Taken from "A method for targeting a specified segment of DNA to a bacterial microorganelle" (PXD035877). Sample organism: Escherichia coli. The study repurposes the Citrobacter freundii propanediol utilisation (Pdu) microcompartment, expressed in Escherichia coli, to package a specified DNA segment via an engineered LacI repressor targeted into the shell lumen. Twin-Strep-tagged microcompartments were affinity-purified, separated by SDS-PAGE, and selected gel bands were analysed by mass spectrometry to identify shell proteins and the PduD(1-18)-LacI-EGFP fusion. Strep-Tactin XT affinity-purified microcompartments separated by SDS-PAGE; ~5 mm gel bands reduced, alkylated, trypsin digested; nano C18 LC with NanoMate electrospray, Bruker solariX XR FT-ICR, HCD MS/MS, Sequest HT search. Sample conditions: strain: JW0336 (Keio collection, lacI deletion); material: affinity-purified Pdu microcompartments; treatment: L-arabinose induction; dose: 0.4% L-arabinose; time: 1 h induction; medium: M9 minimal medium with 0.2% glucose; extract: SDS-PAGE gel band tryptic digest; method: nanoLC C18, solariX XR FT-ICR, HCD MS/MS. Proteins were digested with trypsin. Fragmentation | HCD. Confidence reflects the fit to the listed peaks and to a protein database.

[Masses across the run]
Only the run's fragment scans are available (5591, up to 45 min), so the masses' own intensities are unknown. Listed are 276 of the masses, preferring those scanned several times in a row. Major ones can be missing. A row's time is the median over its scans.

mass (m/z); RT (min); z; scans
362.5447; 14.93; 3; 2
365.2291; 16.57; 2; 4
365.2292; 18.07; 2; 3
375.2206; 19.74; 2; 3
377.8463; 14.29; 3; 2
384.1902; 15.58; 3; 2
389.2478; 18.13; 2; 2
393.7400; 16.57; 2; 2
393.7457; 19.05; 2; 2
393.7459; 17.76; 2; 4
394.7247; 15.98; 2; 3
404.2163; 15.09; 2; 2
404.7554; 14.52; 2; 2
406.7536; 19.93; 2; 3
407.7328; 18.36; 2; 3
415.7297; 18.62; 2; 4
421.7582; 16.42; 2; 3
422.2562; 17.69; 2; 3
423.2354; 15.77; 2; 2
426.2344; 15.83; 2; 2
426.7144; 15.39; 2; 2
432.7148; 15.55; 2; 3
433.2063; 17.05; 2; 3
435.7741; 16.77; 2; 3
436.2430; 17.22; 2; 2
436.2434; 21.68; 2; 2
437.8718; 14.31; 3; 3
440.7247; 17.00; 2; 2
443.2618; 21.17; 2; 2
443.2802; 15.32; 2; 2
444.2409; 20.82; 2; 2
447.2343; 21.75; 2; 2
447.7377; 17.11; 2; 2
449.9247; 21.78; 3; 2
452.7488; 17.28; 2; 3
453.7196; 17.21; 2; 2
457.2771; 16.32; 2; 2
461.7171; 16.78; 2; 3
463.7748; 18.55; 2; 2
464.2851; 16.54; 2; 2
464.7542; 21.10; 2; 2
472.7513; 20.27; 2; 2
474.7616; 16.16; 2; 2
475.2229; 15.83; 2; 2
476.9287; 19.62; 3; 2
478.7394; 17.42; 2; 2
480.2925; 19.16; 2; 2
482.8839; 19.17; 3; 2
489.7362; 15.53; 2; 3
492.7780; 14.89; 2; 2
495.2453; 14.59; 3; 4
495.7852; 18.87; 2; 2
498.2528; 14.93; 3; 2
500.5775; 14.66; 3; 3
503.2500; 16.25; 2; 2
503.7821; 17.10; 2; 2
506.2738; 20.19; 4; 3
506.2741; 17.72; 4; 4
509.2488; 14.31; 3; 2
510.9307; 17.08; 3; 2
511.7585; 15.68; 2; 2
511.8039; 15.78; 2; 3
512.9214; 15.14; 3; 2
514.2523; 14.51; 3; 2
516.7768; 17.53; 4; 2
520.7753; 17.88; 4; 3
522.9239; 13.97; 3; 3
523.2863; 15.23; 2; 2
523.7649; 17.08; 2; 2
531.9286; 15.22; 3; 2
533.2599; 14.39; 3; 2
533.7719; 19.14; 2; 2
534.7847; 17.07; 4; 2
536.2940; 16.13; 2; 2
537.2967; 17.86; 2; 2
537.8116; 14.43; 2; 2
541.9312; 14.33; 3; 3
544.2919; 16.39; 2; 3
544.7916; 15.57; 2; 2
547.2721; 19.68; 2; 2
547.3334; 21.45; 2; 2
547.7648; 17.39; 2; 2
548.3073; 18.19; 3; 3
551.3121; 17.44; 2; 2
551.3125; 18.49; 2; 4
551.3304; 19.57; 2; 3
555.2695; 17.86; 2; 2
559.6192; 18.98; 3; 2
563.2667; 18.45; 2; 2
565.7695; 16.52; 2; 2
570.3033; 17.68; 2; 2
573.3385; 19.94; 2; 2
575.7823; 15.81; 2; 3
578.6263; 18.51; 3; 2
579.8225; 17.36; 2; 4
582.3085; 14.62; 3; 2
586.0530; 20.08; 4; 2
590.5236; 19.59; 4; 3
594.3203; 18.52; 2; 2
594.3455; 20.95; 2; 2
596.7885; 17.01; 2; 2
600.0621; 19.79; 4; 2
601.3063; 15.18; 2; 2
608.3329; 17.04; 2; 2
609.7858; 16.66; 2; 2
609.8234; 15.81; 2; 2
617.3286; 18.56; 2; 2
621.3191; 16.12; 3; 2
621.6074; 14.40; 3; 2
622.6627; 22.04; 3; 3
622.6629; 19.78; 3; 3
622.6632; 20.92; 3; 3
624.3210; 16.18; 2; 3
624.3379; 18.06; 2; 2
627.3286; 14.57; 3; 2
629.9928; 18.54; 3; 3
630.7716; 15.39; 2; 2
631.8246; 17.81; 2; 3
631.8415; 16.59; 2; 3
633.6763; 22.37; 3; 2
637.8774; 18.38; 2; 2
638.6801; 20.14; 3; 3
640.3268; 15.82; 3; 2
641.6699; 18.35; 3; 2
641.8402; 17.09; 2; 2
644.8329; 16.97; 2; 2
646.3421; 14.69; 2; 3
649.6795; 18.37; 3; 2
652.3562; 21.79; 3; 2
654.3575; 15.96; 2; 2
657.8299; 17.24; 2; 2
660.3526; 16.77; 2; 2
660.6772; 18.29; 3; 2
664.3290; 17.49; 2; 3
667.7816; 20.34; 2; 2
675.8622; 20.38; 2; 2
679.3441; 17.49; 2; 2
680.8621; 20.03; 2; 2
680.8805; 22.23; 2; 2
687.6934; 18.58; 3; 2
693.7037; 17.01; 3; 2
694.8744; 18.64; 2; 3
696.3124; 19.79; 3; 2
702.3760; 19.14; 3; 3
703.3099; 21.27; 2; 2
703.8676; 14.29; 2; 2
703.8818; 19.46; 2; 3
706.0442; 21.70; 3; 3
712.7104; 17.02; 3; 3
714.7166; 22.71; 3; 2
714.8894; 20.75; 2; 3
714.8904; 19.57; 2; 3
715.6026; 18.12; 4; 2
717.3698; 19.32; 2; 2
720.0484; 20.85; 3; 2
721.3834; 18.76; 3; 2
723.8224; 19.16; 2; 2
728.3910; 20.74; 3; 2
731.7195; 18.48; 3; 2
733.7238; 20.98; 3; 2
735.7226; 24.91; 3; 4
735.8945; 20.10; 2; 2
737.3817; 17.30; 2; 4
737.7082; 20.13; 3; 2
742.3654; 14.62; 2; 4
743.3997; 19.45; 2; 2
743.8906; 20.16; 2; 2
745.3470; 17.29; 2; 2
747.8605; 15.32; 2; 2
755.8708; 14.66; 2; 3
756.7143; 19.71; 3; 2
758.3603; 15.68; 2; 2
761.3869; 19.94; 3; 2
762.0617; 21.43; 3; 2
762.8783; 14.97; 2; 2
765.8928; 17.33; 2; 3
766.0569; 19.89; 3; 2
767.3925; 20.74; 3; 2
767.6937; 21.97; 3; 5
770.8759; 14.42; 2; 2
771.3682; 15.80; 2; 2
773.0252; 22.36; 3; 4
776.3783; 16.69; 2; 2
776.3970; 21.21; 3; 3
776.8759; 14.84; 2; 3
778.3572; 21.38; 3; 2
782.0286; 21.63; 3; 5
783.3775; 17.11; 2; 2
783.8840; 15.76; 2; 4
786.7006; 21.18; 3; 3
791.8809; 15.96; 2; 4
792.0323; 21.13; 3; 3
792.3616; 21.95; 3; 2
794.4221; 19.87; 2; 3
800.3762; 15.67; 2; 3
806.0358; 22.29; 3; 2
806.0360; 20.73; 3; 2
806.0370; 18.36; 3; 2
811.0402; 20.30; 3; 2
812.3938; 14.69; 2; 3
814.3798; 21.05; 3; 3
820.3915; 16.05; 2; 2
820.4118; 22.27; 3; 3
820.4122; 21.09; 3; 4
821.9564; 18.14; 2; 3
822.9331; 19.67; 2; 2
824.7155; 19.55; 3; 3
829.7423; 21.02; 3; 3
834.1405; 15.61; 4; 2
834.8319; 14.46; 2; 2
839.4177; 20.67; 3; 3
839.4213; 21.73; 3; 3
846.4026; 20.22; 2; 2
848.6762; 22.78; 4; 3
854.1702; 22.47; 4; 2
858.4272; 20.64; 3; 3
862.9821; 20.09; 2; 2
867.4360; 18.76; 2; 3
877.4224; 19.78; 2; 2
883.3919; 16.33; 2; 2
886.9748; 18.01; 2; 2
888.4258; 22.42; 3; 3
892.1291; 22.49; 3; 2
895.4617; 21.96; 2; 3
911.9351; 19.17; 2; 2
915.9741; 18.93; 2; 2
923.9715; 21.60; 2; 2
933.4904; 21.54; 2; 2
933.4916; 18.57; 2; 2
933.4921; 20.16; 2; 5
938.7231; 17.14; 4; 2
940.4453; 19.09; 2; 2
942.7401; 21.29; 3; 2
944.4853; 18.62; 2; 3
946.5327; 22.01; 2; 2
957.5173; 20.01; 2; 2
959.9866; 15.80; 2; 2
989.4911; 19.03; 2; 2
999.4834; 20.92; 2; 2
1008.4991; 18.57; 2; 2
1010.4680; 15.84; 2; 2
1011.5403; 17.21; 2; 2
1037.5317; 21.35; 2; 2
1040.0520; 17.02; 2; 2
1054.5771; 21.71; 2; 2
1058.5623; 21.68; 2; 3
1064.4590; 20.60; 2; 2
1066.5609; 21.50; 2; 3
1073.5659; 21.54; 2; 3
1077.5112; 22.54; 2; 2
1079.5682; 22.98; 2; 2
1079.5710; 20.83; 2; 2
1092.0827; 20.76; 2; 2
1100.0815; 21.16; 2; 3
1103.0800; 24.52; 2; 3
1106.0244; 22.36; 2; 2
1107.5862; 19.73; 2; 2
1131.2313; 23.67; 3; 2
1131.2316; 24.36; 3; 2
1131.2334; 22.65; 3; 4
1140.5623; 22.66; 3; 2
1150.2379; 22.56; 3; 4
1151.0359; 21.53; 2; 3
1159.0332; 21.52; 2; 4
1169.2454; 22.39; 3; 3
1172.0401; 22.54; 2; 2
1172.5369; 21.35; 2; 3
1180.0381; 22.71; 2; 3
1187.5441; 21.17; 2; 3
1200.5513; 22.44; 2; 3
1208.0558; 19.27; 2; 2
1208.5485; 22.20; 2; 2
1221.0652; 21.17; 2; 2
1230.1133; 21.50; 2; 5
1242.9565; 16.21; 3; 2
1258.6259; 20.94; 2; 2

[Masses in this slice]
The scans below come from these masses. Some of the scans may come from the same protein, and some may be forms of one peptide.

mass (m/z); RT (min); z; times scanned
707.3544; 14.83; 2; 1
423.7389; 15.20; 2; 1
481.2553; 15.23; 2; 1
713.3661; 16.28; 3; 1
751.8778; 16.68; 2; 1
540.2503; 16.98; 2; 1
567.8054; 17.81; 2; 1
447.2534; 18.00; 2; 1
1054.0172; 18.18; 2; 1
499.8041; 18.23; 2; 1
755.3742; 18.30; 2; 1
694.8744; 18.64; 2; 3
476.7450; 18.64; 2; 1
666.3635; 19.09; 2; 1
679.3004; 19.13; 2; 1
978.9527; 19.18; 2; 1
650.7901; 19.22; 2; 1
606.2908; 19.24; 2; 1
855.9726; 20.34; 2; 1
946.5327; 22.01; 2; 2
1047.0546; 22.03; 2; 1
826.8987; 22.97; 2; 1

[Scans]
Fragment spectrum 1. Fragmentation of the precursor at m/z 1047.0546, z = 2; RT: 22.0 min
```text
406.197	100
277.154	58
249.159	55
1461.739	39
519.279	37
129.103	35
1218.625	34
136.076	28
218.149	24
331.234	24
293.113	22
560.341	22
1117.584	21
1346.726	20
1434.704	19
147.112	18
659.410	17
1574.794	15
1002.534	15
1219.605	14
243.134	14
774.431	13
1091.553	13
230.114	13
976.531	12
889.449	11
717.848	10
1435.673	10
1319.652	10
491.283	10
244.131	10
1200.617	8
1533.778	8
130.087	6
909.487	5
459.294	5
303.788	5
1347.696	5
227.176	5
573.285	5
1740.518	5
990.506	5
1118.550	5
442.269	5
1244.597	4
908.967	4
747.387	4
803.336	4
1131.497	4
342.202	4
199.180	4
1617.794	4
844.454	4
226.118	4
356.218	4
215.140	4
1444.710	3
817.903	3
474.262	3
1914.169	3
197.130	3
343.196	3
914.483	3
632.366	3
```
Best hit: IYELLDKTDIDDVTQLAK, probability 99%
Protein: Phosphoenolpyruvate synthase (ppsA, P23538)
Peak assignments:
147.112,y1
218.149,y2
331.234,y3
459.294,y4
560.341,y5
659.410,y6
774.431,y7
889.449,y8
1002.534,y9
1117.584,y10
1218.625,y11
1346.726,y12
1461.739,y13
844.454,y15++
908.967,y16++
990.506,y17++
277.154,b2
406.197,b3
519.279,b4
632.366,b5
747.387,b6
976.531,b8
1091.553,b9
1319.652,b11
1434.704,b12
717.848,b12++
1533.778,b13
817.903,b14++
129.103,y1-H2O
130.087,y1-NH3
442.269,y4-NH3
1200.617,y11-H2O
1444.710,y13-NH3
1617.794,b14-NH3
249.159,a2
491.283,a4
199.180,LL-CO internal
215.140,EL-CO internal
227.176,LL internal
230.114,TQ internal
243.134,EL internal
244.131,DK internal
293.113,YE internal
342.202,LLD internal
343.196,TQL internal
356.218,ELL internal
136.076,imm Y

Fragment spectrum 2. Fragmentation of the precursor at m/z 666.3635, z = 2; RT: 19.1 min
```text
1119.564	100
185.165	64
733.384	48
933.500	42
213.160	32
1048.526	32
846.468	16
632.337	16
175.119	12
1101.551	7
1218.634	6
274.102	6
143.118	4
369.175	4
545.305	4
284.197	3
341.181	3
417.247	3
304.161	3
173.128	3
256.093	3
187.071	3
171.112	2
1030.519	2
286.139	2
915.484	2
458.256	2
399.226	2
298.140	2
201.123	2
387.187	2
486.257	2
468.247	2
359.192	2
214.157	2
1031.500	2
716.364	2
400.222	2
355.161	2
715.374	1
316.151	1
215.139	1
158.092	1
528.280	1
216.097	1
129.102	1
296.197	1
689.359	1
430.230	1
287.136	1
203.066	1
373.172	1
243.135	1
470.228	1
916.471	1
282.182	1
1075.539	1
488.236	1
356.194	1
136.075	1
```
Best hit: LVADSITSQLER, probability 99%
Protein: Small ribosomal subunit protein uS3 (rpsC, P0A7V5)
Peak assignments:
175.119,y1
304.161,y2
417.247,y3
545.305,y4
632.337,y5
733.384,y6
846.468,y7
933.500,y8
1048.526,y9
1119.564,y10
1218.634,y11
213.160,b2
284.197,b3
399.226,b4
486.257,b5
915.484,b9
158.092,y1-NH3
287.136,y2-NH3
400.222,y3-NH3
528.280,y4-NH3
715.374,y6-H2O
716.364,y6-NH3
916.471,y8-NH3
1030.519,y9-H2O
1031.500,y9-NH3
1101.551,y10-H2O
468.247,b5-H2O
185.165,a2
143.118,VA-CO internal
171.112,VA internal
173.128,SI-CO internal
187.071,AD internal
201.123,SI internal
203.066,DS internal
215.139,IT internal
216.097,SQ internal
243.135,LE internal
256.093,ADS-H2O internal
274.102,ADS internal
286.139,VAD internal
298.140,DSI-H2O internal
316.151,DSI internal
373.172,VADS internal
387.187,ADSI internal
430.230,ITSQ internal

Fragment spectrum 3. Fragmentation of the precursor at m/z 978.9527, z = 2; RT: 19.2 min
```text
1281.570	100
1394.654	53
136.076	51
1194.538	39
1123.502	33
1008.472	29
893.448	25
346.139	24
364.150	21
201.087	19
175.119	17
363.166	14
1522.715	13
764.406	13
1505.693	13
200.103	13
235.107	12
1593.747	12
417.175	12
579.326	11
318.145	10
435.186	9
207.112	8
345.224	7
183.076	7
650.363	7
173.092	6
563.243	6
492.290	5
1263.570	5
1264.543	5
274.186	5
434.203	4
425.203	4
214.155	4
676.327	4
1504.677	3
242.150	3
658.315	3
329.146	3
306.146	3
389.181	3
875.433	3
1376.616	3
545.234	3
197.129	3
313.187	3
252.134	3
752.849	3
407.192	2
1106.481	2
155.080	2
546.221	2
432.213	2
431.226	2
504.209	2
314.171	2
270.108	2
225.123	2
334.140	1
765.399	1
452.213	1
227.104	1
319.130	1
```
Best hit: EAYAQLSADDENASFAVR, probability 99%
Protein: Phosphoenolpyruvate synthase (ppsA, P23538)
Peak assignments:
175.119,y1
274.186,y2
345.224,y3
492.290,y4
579.326,y5
650.363,y6
764.406,y7
893.448,y8
1008.472,y9
1123.502,y10
1194.538,y11
1281.570,y12
1394.654,y13
1522.715,y14
1593.747,y15
201.087,b2
364.150,b3
435.186,b4
563.243,b5
676.327,b6
875.433,y8-H2O
1106.481,y10-NH3
1263.570,y12-H2O
1264.543,y12-NH3
1505.693,y14-NH3
752.849,y14-H2O++
183.076,b2-H2O
346.139,b3-H2O
417.175,b4-H2O
545.234,b5-H2O
546.221,b5-NH3
658.315,b6-H2O
173.092,a2
407.192,a4
200.103,AQ internal
207.112,AY-CO internal
214.155,QL-CO internal
235.107,AY internal
242.150,QL internal
306.146,AYA internal
313.187,AQL internal
363.166,YAQ internal
434.203,AYAQ internal
136.076,imm Y

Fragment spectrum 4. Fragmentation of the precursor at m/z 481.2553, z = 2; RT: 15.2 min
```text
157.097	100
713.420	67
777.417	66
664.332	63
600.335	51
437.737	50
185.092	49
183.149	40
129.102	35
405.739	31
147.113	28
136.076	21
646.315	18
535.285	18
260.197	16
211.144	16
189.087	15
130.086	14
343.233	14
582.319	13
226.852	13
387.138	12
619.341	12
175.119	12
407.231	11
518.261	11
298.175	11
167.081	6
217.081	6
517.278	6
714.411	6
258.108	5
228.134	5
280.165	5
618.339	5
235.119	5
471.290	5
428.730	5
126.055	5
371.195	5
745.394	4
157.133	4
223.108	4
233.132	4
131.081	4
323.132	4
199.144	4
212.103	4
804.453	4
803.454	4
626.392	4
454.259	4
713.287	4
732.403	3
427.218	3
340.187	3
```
Best hit: SPLEQM[Oxidation]LK, probability 99%
Protein: Enterobactin synthase component B (entB, P0ADI5)
Peak assignments:
147.113,y1
260.197,y2
407.231,y3
535.285,y4
664.332,y5
777.417,y6
437.737,y7++
185.092,b2
298.175,b3
427.218,b4
129.102,y1-H2O
130.086,y1-NH3
343.233,y3-CH4SO
471.290,y4-CH4SO
517.278,y4-H2O
518.261,y4-NH3
600.335,y5-CH4SO
646.315,y5-H2O
713.420,y6-CH4SO
405.739,y7-CH4SO++
428.730,y7-H2O++
167.081,b2-H2O
280.165,b3-H2O
157.097,a2
183.149,PL-CO internal
211.144,PL internal
258.108,EQ internal
340.187,PLE internal

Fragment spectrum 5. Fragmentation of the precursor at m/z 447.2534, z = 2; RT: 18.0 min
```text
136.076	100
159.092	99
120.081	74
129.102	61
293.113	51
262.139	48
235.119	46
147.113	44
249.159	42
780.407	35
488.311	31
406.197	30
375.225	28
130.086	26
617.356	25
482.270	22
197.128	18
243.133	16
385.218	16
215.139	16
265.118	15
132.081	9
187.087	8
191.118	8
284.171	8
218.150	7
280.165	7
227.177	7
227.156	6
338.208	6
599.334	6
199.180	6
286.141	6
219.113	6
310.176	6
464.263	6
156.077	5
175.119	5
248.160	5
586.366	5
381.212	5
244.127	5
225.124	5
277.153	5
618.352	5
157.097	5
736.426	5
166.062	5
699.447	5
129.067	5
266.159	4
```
Compared with scan 1, this peptide measures about 1199.60 Da lighter. Shared peaks include that scan's b2, b3 and y1. Moved by the same mass: scan 1's y13 to 262.139 (y2 here).
Best hit: IYELLDK, probability 99%
Protein: Phosphoenolpyruvate synthase (ppsA, P23538)
Peak assignments:
147.113,y1
262.139,y2
375.225,y3
488.311,y4
617.356,y5
780.407,y6
277.153,b2
406.197,b3
129.102,y1-H2O
130.086,y1-NH3
244.127,y2-H2O
599.334,y5-H2O
249.159,a2
199.180,LL-CO internal
215.139,EL-CO internal
225.124,EL-H2O internal
227.177,LL internal
243.133,EL internal
265.118,YE-CO internal
293.113,YE internal
136.076,imm Y

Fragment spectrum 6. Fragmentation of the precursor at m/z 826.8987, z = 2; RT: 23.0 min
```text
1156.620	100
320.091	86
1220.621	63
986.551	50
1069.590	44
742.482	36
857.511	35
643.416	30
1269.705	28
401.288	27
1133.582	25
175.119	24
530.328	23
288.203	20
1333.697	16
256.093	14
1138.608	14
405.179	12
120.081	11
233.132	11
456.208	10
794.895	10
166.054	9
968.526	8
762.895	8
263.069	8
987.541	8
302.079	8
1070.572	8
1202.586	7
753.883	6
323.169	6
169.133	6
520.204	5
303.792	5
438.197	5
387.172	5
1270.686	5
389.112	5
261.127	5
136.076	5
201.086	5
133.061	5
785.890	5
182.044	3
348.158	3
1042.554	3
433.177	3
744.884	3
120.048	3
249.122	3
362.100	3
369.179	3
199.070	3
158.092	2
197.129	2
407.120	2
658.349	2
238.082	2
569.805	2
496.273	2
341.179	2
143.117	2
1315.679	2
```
Best hit: GDM[Oxidation]LSM[Oxidation]EDVLEILR, probability 99%
Protein: Septum site-determining protein MinD (minD, P0AEZ5)
Peak assignments:
175.119,y1
288.203,y2
401.288,y3
530.328,y4
643.416,y5
742.482,y6
857.511,y7
986.551,y8
1133.582,y9
1220.621,y10
1333.697,y11
320.091,b3
433.177,b4
520.204,b5
158.092,y1-NH3
968.526,y8-H2O
1069.590,y9-CH4SO
1156.620,y10-CH4SO
1202.586,y10-H2O
1269.705,y11-CH4SO
1315.679,y11-H2O
658.349,y11-H2O++
256.093,b3-CH4SO
302.079,b3-H2O
369.179,b4-CH4SO
456.208,b5-CH4SO
405.179,a4
794.895,precursor-CH4SO++
233.132,M[Oxidation]L-CO internal
261.127,M[Oxidation]L internal
263.069,DM[Oxidation] internal
348.158,M[Oxidation]LS internal

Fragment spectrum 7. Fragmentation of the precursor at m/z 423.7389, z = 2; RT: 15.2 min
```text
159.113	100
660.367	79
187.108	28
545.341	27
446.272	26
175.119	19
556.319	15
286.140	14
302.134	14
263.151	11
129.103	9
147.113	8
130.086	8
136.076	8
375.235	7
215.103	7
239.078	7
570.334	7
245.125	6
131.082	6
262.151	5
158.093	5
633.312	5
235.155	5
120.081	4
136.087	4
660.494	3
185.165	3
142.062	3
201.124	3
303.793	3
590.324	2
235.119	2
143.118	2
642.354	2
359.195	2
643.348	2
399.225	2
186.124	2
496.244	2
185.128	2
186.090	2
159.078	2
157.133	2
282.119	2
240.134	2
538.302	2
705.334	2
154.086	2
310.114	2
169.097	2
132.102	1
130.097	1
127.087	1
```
Best hit: SVDVAISR, probability 99%
Protein: Transcriptional regulatory protein RstA (rstA, P52108)
Peak assignments:
175.119,y1
262.151,y2
375.235,y3
446.272,y4
545.341,y5
660.367,y6
187.108,b2
302.134,b3
158.093,y1-NH3
245.125,y2-NH3
642.354,y6-H2O
169.097,b2-H2O
159.113,a2
157.133,AI-CO internal
185.128,AI internal
201.124,IS internal
215.103,VD internal
286.140,DVA internal
399.225,DVAI internal

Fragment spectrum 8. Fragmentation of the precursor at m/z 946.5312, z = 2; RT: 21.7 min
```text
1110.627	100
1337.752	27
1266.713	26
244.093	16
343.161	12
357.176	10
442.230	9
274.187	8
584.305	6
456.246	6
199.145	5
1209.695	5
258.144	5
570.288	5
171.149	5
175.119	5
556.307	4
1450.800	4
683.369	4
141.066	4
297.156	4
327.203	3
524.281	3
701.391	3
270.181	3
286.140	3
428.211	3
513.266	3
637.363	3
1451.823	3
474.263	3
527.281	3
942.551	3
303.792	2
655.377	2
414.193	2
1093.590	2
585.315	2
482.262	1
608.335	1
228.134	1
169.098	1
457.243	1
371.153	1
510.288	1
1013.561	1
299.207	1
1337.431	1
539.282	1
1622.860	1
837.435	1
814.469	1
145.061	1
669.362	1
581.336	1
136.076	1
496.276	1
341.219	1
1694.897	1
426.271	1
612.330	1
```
Best hit: VVAD[Carbamidomethyl]IAGVPAQINIAEVR, probability 90%
Protein: Small ribosomal subunit protein uS3 (rpsC, P0A7V5)
Peak assignments:
175.119,y1
274.187,y2
474.263,y4
701.391,y6
814.469,y7
942.551,y8
1013.561,y9
1110.627,y10
1209.695,y11
1266.713,y12
1337.752,y13
1622.860,y15
199.145,b2
270.181,b3
442.230,b4
683.369,b7
457.243,y4-NH3
1093.590,y10-NH3
608.335,b6-H2O
171.149,a2
655.377,a7
169.098,PA internal
228.134,IN internal
244.093,AD[Carbamidomethyl] internal
258.144,D[Carbamidomethyl]I-CO internal
286.140,D[Carbamidomethyl]I internal
297.156,PAQ internal
341.219,INI internal
343.161,VAD[Carbamidomethyl] internal
357.176,AD[Carbamidomethyl]I internal
428.211,AD[Carbamidomethyl]IA internal
456.246,VAD[Carbamidomethyl]I internal
524.281,PAQIN internal
637.363,PAQINI internal

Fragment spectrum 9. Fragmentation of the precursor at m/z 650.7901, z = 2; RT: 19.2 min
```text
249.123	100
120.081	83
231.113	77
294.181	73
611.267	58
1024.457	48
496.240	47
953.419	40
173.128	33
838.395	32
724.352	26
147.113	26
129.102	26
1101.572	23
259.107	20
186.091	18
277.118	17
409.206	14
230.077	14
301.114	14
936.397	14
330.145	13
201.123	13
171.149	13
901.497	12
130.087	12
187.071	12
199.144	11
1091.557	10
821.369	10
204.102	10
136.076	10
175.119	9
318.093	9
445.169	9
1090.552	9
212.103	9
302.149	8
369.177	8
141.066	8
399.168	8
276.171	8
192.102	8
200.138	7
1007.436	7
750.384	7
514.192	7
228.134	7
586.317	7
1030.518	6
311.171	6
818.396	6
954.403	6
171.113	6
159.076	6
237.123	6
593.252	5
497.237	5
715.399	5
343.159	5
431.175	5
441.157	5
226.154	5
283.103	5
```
Best hit: EFADNLDSDFK, probability 99%
Protein: Small ribosomal subunit protein uS3 (rpsC, P0A7V5)
Peak assignments:
147.113,y1
294.181,y2
409.206,y3
496.240,y4
611.267,y5
724.352,y6
838.395,y7
953.419,y8
1024.457,y9
277.118,b2
129.102,y1-H2O
130.087,y1-NH3
276.171,y2-H2O
593.252,y5-H2O
821.369,y7-NH3
936.397,y8-NH3
1007.436,y9-NH3
259.107,b2-H2O
330.145,b3-H2O
445.169,b4-H2O
249.123,a2
159.076,AD-CO internal
187.071,AD internal
200.138,NL-CO internal
228.134,NL internal
230.077,DN internal
301.114,ADN internal
318.093,DSD internal
343.159,DNL internal
431.175,LDSD internal
120.081,imm F

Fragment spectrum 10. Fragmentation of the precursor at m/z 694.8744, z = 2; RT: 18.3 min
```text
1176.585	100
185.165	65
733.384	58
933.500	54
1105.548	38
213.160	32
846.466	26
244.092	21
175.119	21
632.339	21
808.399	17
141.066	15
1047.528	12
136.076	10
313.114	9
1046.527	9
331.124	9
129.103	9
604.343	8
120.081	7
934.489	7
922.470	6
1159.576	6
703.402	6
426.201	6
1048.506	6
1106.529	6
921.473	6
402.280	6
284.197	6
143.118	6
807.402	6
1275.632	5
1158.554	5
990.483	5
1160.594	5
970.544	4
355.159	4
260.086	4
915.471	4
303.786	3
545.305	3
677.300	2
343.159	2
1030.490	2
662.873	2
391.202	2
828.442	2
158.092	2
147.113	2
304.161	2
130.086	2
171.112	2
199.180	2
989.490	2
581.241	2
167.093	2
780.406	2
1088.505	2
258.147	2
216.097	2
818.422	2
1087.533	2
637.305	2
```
Against scan 2, this peptide measures about 57.02 Da heavier. Recurring here: that scan's b3, y1, y2, y4, y5, y6, y7 and y8. Shifted by that mass: that scan's y9 to 1105.548, y10 to 1176.585.
Best hit: LVAD[Carbamidomethyl]SITSQLER, probability 90%
Protein: Small ribosomal subunit protein uS3 (rpsC, P0A7V5)
Peak assignments:
175.119,y1
304.161,y2
545.305,y4
632.339,y5
733.384,y6
846.466,y7
933.500,y8
1105.548,y9
1176.585,y10
213.160,b2
284.197,b3
158.092,y1-NH3
1087.533,y9-H2O
185.165,a2
143.118,VA-CO internal
171.112,VA internal
216.097,SQ internal
244.092,AD[Carbamidomethyl] internal
260.086,D[Carbamidomethyl]S internal
313.114,AD[Carbamidomethyl]S-H2O internal
331.124,AD[Carbamidomethyl]S internal
343.159,VAD[Carbamidomethyl] internal

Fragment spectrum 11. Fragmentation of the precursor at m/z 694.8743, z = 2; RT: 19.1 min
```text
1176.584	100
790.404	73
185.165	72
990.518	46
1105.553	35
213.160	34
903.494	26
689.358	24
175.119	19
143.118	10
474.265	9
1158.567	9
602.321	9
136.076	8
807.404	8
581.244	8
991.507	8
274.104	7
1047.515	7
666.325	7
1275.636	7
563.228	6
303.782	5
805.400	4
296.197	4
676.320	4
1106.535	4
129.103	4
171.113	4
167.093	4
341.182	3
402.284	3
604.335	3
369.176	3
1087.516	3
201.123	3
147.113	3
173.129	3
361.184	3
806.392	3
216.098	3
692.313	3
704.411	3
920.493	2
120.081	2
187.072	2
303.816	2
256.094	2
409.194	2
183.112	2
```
Same precursor as scan 10. A modification may sit on another residue here, which would move the fragments between the two sites. Shared peaks include that scan's b2, y1, y9 and y10.
Best hit: LVADSITSQLE[Carbamidomethyl]R, probability 90%
Protein: Small ribosomal subunit protein uS3 (rpsC, P0A7V5)
Peak assignments:
175.119,y1
361.184,y2
474.265,y3
602.321,y4
689.358,y5
790.404,y6
903.494,y7
990.518,y8
1105.553,y9
1176.584,y10
1275.636,y11
213.160,b2
1087.516,y9-H2O
1158.567,y10-H2O
185.165,a2
143.118,VA-CO internal
171.113,VA internal
173.129,SI-CO internal
183.112,SI-H2O internal
187.072,AD internal
201.123,SI internal
216.098,SQ internal
256.094,ADS-H2O internal
274.104,ADS internal

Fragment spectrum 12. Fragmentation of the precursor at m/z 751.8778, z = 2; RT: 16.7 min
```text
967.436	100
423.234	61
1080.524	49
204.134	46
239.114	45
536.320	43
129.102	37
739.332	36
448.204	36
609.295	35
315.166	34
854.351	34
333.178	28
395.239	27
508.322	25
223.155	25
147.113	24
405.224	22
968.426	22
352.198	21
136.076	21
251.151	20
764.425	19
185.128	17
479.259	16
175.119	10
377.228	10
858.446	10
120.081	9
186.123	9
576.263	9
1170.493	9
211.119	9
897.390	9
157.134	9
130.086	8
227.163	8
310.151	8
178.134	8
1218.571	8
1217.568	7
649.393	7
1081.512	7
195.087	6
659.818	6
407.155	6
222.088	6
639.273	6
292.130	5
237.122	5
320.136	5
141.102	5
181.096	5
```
Best hit: IATHILDYQDEGK, probability 99%
Protein: Energy-dependent translational throttle protein EttA (ettA, P0A9W4)
Peak assignments:
147.113,y1
204.134,y2
333.178,y3
448.204,y4
576.263,y5
739.332,y6
854.351,y7
967.436,y8
1080.524,y9
1217.568,y10
609.295,y10++
659.818,y11++
185.128,b2
423.234,b4
536.320,b5
649.393,b6
764.425,b7
129.102,y1-H2O
130.086,y1-NH3
186.123,y2-H2O
315.166,y3-H2O
405.224,b4-H2O
157.134,a2
395.239,a4
508.322,a5
211.119,TH-CO internal
223.155,HI-CO internal
239.114,TH internal
251.151,HI internal
292.130,YQ internal
310.151,ATH internal
352.198,THI internal
407.155,DYQ internal
479.259,HILD internal
136.076,imm Y
1218.571,y10 isotope

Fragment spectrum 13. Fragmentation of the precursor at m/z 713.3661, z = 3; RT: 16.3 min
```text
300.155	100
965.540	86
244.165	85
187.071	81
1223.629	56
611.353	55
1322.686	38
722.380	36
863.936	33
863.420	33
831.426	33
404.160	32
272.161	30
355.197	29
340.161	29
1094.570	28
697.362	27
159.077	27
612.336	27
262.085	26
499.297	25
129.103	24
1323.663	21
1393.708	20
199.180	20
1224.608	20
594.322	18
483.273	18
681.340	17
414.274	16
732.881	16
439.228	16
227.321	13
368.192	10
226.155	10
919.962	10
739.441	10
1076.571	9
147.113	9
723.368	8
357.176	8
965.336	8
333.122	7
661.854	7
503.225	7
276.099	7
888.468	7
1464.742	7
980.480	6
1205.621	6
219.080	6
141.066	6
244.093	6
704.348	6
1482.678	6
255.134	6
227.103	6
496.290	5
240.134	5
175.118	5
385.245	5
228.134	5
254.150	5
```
Best hit: GEILGGM[Oxidation]AAVEQ[Deamidated]PEKPAAQPK, probability 99%
Protein: Small ribosomal subunit protein uS3 (rpsC, P0A7V5)
Peak assignments:
147.113,y1
244.165,y2
611.353,y6
739.441,y7
965.540,y9
483.273,y9++
1094.570,y10
1223.629,y11
1322.686,y12
661.854,y12++
1393.708,y13
697.362,y13++
1464.742,y14
732.881,y14++
863.420,y17++
919.962,y18++
187.071,b2
300.155,b3
129.103,y1-H2O
226.155,y2-H2O
355.197,y3-NH3
594.322,y6-NH3
1076.571,y10-H2O
1205.621,y11-H2O
831.426,y17-CH4SO++
159.077,a2
272.161,a3
219.080,M[Oxidation]A internal
227.103,Q[Deamidated]P internal
228.134,LGG internal
240.134,PAA internal
262.085,GGM[Oxidation] internal
276.099,GM[Oxidation]A internal
333.122,GGM[Oxidation]A internal
368.192,PAAQ internal

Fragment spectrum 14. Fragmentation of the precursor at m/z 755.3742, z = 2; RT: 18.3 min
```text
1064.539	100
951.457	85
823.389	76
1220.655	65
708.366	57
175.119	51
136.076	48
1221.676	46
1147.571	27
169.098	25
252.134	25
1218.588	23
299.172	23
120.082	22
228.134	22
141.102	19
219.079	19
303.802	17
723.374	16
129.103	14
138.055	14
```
Best hit: INAM[Oxidation]LQDYELQR, probability 99%
Protein: Anti-sigma-E factor RseA (rseA, P0AFX7)
Peak assignments:
175.119,y1
708.366,y5
823.389,y6
951.457,y7
1064.539,y8
228.134,b2
299.172,b3
1147.571,y9-CH4SO
723.374,precursor-CH4SO++
219.079,AM[Oxidation] internal
136.076,imm Y

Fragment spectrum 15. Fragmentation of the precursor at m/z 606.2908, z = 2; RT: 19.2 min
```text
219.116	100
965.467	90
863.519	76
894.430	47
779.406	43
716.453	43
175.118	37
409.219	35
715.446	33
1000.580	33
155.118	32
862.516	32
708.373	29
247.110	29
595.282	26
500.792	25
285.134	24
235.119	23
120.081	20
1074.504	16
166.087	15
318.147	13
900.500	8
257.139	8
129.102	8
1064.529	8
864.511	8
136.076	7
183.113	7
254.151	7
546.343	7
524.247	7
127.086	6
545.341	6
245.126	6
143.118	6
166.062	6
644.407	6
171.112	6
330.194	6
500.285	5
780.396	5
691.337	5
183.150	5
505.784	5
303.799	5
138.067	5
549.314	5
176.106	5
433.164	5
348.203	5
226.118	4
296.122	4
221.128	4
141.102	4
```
Best hit: M[Oxidation]VADALADFSR, probability 99%
Protein: Enterobactin synthase component B (entB, P0ADI5)
Peak assignments:
175.118,y1
409.219,y3
524.247,y4
595.282,y5
708.373,y6
779.406,y7
894.430,y8
965.467,y9
1064.529,y10
247.110,b2
318.147,b3
245.126,y2-NH3
691.337,y6-NH3
183.113,b2-CH4SO
254.151,b3-CH4SO
219.116,a2
143.118,VA-CO internal
171.112,VA internal
120.081,imm F

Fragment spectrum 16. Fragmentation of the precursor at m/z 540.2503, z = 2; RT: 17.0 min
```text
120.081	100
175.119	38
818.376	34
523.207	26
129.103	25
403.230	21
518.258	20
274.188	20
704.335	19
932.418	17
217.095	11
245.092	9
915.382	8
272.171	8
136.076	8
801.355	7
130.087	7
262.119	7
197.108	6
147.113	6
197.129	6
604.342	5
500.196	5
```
Best hit: FNNWDEVR, probability 99%
Protein: NADPH-dependent 7-cyano-7-deazaguanine reductase (queF, Q8X6S9)
Peak assignments:
175.119,y1
274.188,y2
403.230,y3
518.258,y4
704.335,y5
818.376,y6
932.418,y7
262.119,b2
801.355,y6-NH3
245.092,b2-NH3
120.081,imm F

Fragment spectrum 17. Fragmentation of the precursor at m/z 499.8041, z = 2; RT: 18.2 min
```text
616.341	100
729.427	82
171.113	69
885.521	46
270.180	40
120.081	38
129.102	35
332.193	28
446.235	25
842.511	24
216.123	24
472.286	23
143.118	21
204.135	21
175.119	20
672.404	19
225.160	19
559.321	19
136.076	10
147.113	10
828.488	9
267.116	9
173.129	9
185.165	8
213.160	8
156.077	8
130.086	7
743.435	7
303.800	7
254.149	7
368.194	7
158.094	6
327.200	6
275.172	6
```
Best hit: IGVLGLNGAGK, probability 99%
Protein: Energy-dependent translational throttle protein EttA (ettA, P0A9W4)
Peak assignments:
147.113,y1
204.135,y2
275.172,y3
332.193,y4
446.235,y5
559.321,y6
616.341,y7
729.427,y8
828.488,y9
885.521,y10
171.113,b2
270.180,b3
129.102,y1-H2O
130.086,y1-NH3
143.118,a2
185.165,VL-CO internal
213.160,VL internal
327.200,GVLG internal

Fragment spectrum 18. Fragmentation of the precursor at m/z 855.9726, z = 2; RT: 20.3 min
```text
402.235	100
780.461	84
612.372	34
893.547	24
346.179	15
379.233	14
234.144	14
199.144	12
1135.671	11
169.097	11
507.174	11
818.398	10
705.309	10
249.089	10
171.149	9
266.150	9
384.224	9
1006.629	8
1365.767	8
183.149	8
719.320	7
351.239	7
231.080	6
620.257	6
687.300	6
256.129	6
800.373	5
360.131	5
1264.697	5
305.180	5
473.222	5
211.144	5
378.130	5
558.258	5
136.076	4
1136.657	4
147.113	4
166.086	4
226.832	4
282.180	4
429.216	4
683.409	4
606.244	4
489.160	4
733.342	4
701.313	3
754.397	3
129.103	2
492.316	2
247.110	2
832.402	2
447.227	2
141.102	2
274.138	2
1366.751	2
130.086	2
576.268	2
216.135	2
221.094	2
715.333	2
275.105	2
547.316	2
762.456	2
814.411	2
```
Best hit: VVM[Oxidation]TEELLPAPIPASK, probability 99%
Protein: Enterobactin synthase component B (entB, P0ADI5)
Peak assignments:
147.113,y1
234.144,y2
305.180,y3
402.235,y4
612.372,y6
683.409,y7
780.461,y8
893.547,y9
1006.629,y10
1135.671,y11
1365.767,y13
199.144,b2
346.179,b3
447.227,b4
576.268,b5
705.309,b6
818.398,b7
129.103,y1-H2O
130.086,y1-NH3
216.135,y2-H2O
384.224,y4-H2O
762.456,y8-H2O
282.180,b3-CH4SO
429.216,b4-H2O
558.258,b5-H2O
687.300,b6-H2O
754.397,b7-CH4SO
171.149,a2
141.102,PA-CO internal
169.097,PA internal
183.149,LP-CO internal
211.144,LP internal
221.094,M[Oxidation]T-CO internal
231.080,M[Oxidation]T-H2O internal
247.110,VM[Oxidation] internal
249.089,M[Oxidation]T internal
256.129,PAS internal
266.150,PAP internal
378.130,M[Oxidation]TE internal
379.233,LPAP internal
473.222,TEEL internal
507.174,M[Oxidation]TEE internal

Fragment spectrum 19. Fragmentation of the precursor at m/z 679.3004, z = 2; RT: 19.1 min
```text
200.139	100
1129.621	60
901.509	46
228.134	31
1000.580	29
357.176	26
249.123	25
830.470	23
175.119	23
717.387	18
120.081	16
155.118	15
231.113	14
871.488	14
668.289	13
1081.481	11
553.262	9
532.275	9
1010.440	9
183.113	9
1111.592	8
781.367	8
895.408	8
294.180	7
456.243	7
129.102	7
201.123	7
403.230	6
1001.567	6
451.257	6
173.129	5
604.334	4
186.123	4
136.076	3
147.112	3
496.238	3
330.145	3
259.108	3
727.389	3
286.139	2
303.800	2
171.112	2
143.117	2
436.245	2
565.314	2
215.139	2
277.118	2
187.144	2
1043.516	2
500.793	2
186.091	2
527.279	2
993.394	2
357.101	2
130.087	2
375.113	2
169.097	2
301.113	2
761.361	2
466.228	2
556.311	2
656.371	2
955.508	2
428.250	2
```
Compared with scan 9, this peptide measures about 57.02 Da heavier. Shared peaks include scan 9's b2, y1 and y2. Shifted by that mass: scan 9's y3 to 466.228, y4 to 553.262, y5 to 668.289, y6 to 781.367, y7 to 895.408.
Best hit: EFADNLDSD[Carbamidomethyl]FK, probability 75%
Protein: Small ribosomal subunit protein uS3 (rpsC, P0A7V5), if the peptide is right
Peak assignments:
147.112,y1
294.180,y2
466.228,y3
553.262,y4
668.289,y5
781.367,y6
895.408,y7
1010.440,y8
1081.481,y9
277.118,b2
129.102,y1-H2O
130.087,y1-NH3
259.108,b2-H2O
330.145,b3-H2O
249.123,a2
120.081,imm F

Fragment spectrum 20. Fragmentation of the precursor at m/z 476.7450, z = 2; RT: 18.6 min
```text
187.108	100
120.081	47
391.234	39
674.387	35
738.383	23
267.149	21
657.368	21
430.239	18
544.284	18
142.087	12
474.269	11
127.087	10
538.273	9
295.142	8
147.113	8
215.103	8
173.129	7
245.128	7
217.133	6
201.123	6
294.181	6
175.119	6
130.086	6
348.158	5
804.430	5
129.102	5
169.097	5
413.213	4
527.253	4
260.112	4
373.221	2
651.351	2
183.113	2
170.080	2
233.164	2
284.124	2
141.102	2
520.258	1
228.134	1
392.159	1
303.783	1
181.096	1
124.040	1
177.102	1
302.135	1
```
Best hit: DVSIM[Oxidation]PFK, probability 99%
Protein: Chaperone protein DnaK (dnaK, P0A6Z0)
Peak assignments:
147.113,y1
294.181,y2
391.234,y3
538.273,y4
651.351,y5
738.383,y6
215.103,b2
302.135,b3
129.102,y1-H2O
130.086,y1-NH3
373.221,y3-H2O
474.269,y4-CH4SO
520.258,y4-H2O
674.387,y6-CH4SO
284.124,b3-H2O
187.108,a2
173.129,SI-CO internal
183.113,SI-H2O internal
201.123,SI internal
217.133,PF-CO internal
245.128,PF internal
348.158,SIM[Oxidation] internal
120.081,imm F

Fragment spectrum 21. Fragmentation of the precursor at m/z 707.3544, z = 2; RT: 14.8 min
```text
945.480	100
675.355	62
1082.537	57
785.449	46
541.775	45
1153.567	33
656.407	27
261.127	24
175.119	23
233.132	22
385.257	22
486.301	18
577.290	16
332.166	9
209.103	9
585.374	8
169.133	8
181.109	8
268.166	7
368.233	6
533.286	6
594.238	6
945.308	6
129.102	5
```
Best hit: M[Oxidation]LAHC[Carbamidomethyl]EAVTPIR, probability 99%
Protein: Enoyl-[acyl-carrier-protein] reductase [NADH] FabI (fabI, P0AEK5)
Peak assignments:
175.119,y1
385.257,y3
486.301,y4
585.374,y5
656.407,y6
785.449,y7
945.480,y8
1082.537,y9
541.775,y9++
1153.567,y10
577.290,y10++
261.127,b2
332.166,b3
368.233,y3-NH3
268.166,b3-CH4SO
233.132,a2
675.355,precursor-CH4SO++
181.109,AH-CO internal
209.103,AH internal

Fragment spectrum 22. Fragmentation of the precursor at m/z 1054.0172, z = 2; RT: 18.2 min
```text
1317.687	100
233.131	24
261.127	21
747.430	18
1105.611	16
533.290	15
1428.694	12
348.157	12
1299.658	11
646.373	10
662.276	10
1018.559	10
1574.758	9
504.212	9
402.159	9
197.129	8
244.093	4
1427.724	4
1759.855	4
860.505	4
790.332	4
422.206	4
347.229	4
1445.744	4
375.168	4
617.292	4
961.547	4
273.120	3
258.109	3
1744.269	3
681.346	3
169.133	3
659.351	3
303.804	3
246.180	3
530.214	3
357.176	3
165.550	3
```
Best hit: M[Oxidation]ISGQEQPDSGTITLGETVK, probability 99%
Protein: Energy-dependent translational throttle protein EttA (ettA, P0A9W4)
Peak assignments:
246.180,y2
347.229,y3
533.290,y5
646.373,y6
747.430,y7
860.505,y8
961.547,y9
1018.559,y10
1105.611,y11
1317.687,y13
659.351,y13++
1445.744,y14
1759.855,y17
261.127,b2
348.157,b3
662.276,b6
790.332,b7
1574.758,b15
1299.658,y13-H2O
1427.724,y14-H2O
1428.694,y14-NH3
197.129,b2-CH4SO
233.131,a2
258.109,QE internal
273.120,SGQ internal
402.159,SGQE internal

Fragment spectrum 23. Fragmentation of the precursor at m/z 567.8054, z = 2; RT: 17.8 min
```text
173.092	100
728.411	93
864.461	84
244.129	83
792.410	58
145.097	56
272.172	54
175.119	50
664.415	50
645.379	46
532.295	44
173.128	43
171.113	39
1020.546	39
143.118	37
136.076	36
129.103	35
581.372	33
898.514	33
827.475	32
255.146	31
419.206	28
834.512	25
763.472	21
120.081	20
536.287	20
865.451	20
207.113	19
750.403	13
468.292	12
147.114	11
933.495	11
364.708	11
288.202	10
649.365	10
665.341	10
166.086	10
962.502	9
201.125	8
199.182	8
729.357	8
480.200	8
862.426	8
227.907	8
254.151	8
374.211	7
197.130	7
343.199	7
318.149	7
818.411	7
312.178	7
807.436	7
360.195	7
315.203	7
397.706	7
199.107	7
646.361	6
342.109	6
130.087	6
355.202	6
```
Best hit: TAAVM[Oxidation]LLM[Oxidation]PR, probability 99%
Protein: PTS system galactitol-specific EIIC component (gatC, P69832)
Peak assignments:
175.119,y1
272.172,y2
419.206,y3
532.295,y4
645.379,y5
792.410,y6
962.502,y8
173.092,b2
244.129,b3
343.199,b4
255.146,y2-NH3
468.292,y4-CH4SO
728.411,y6-CH4SO
898.514,y8-CH4SO
145.097,a2
315.203,a4
318.149,AVM[Oxidation] internal
360.195,VM[Oxidation]L internal
374.211,M[Oxidation]LL internal

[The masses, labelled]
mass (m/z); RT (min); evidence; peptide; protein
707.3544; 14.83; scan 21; M[Oxidation]LAHC[Carbamidomethyl]EAVTPIR; fabI
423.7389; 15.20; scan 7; SVDVAISR; rstA
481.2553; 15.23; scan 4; SPLEQM[Oxidation]LK; entB
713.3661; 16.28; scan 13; GEILGGM[Oxidation]AAVEQ[Deamidated]PEKPAAQPK; rpsC
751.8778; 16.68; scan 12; IATHILDYQDEGK; ettA
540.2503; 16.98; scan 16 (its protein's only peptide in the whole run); FNNWDEVR; queF (rests on one peptide)
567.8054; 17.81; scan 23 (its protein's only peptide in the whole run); TAAVM[Oxidation]LLM[Oxidation]PR; gatC (rests on one peptide)
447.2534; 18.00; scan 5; IYELLDK; ppsA
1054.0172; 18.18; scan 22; M[Oxidation]ISGQEQPDSGTITLGETVK; ettA
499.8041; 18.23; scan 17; IGVLGLNGAGK; ettA
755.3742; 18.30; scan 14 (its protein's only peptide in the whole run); INAM[Oxidation]LQDYELQR; rseA (rests on one peptide)
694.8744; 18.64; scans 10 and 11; LVAD[Carbamidomethyl]SITSQLER; rpsC
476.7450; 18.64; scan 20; DVSIM[Oxidation]PFK; dnaK
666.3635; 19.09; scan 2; LVADSITSQLER; rpsC
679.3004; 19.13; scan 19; EFADNLDSD[Carbamidomethyl]FK (uncertain); rpsC, if the peptide is right
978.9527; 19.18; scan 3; EAYAQLSADDENASFAVR; ppsA
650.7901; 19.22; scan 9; EFADNLDSDFK; rpsC
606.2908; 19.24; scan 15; M[Oxidation]VADALADFSR; entB
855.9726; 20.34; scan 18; VVM[Oxidation]TEELLPAPIPASK; entB
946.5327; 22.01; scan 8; VVAD[Carbamidomethyl]IAGVPAQINIAEVR; rpsC
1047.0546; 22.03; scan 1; IYELLDKTDIDDVTQLAK; ppsA
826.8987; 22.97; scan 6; GDM[Oxidation]LSM[Oxidation]EDVLEILR; minD

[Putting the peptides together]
- Scans 1, 3 and 5: 3 peptides of Phosphoenolpyruvate synthase (ppsA, P23538). These scans cover residues 69-86 and 110-127 of its 792 residues.
- Scans 2, 8, 9, 10, 11 and 13: 4 peptides of Small ribosomal subunit protein uS3 (rpsC, P0A7V5). These scans cover residues 28-38, 90-107, 115-126 and 205-225 of its 233 residues. Scan 19 may belong here too.
- Scans 4, 15 and 18: 3 peptides of Enterobactin synthase component B (entB, P0ADI5). These scans cover residues 132-139, 173-183 and 200-215 of its 285 residues.
- Scans 12, 17 and 22: 3 peptides of Energy-dependent translational throttle protein EttA (ettA, P0A9W4). These scans cover residues 35-45, 368-387 and 507-519 of its 555 residues.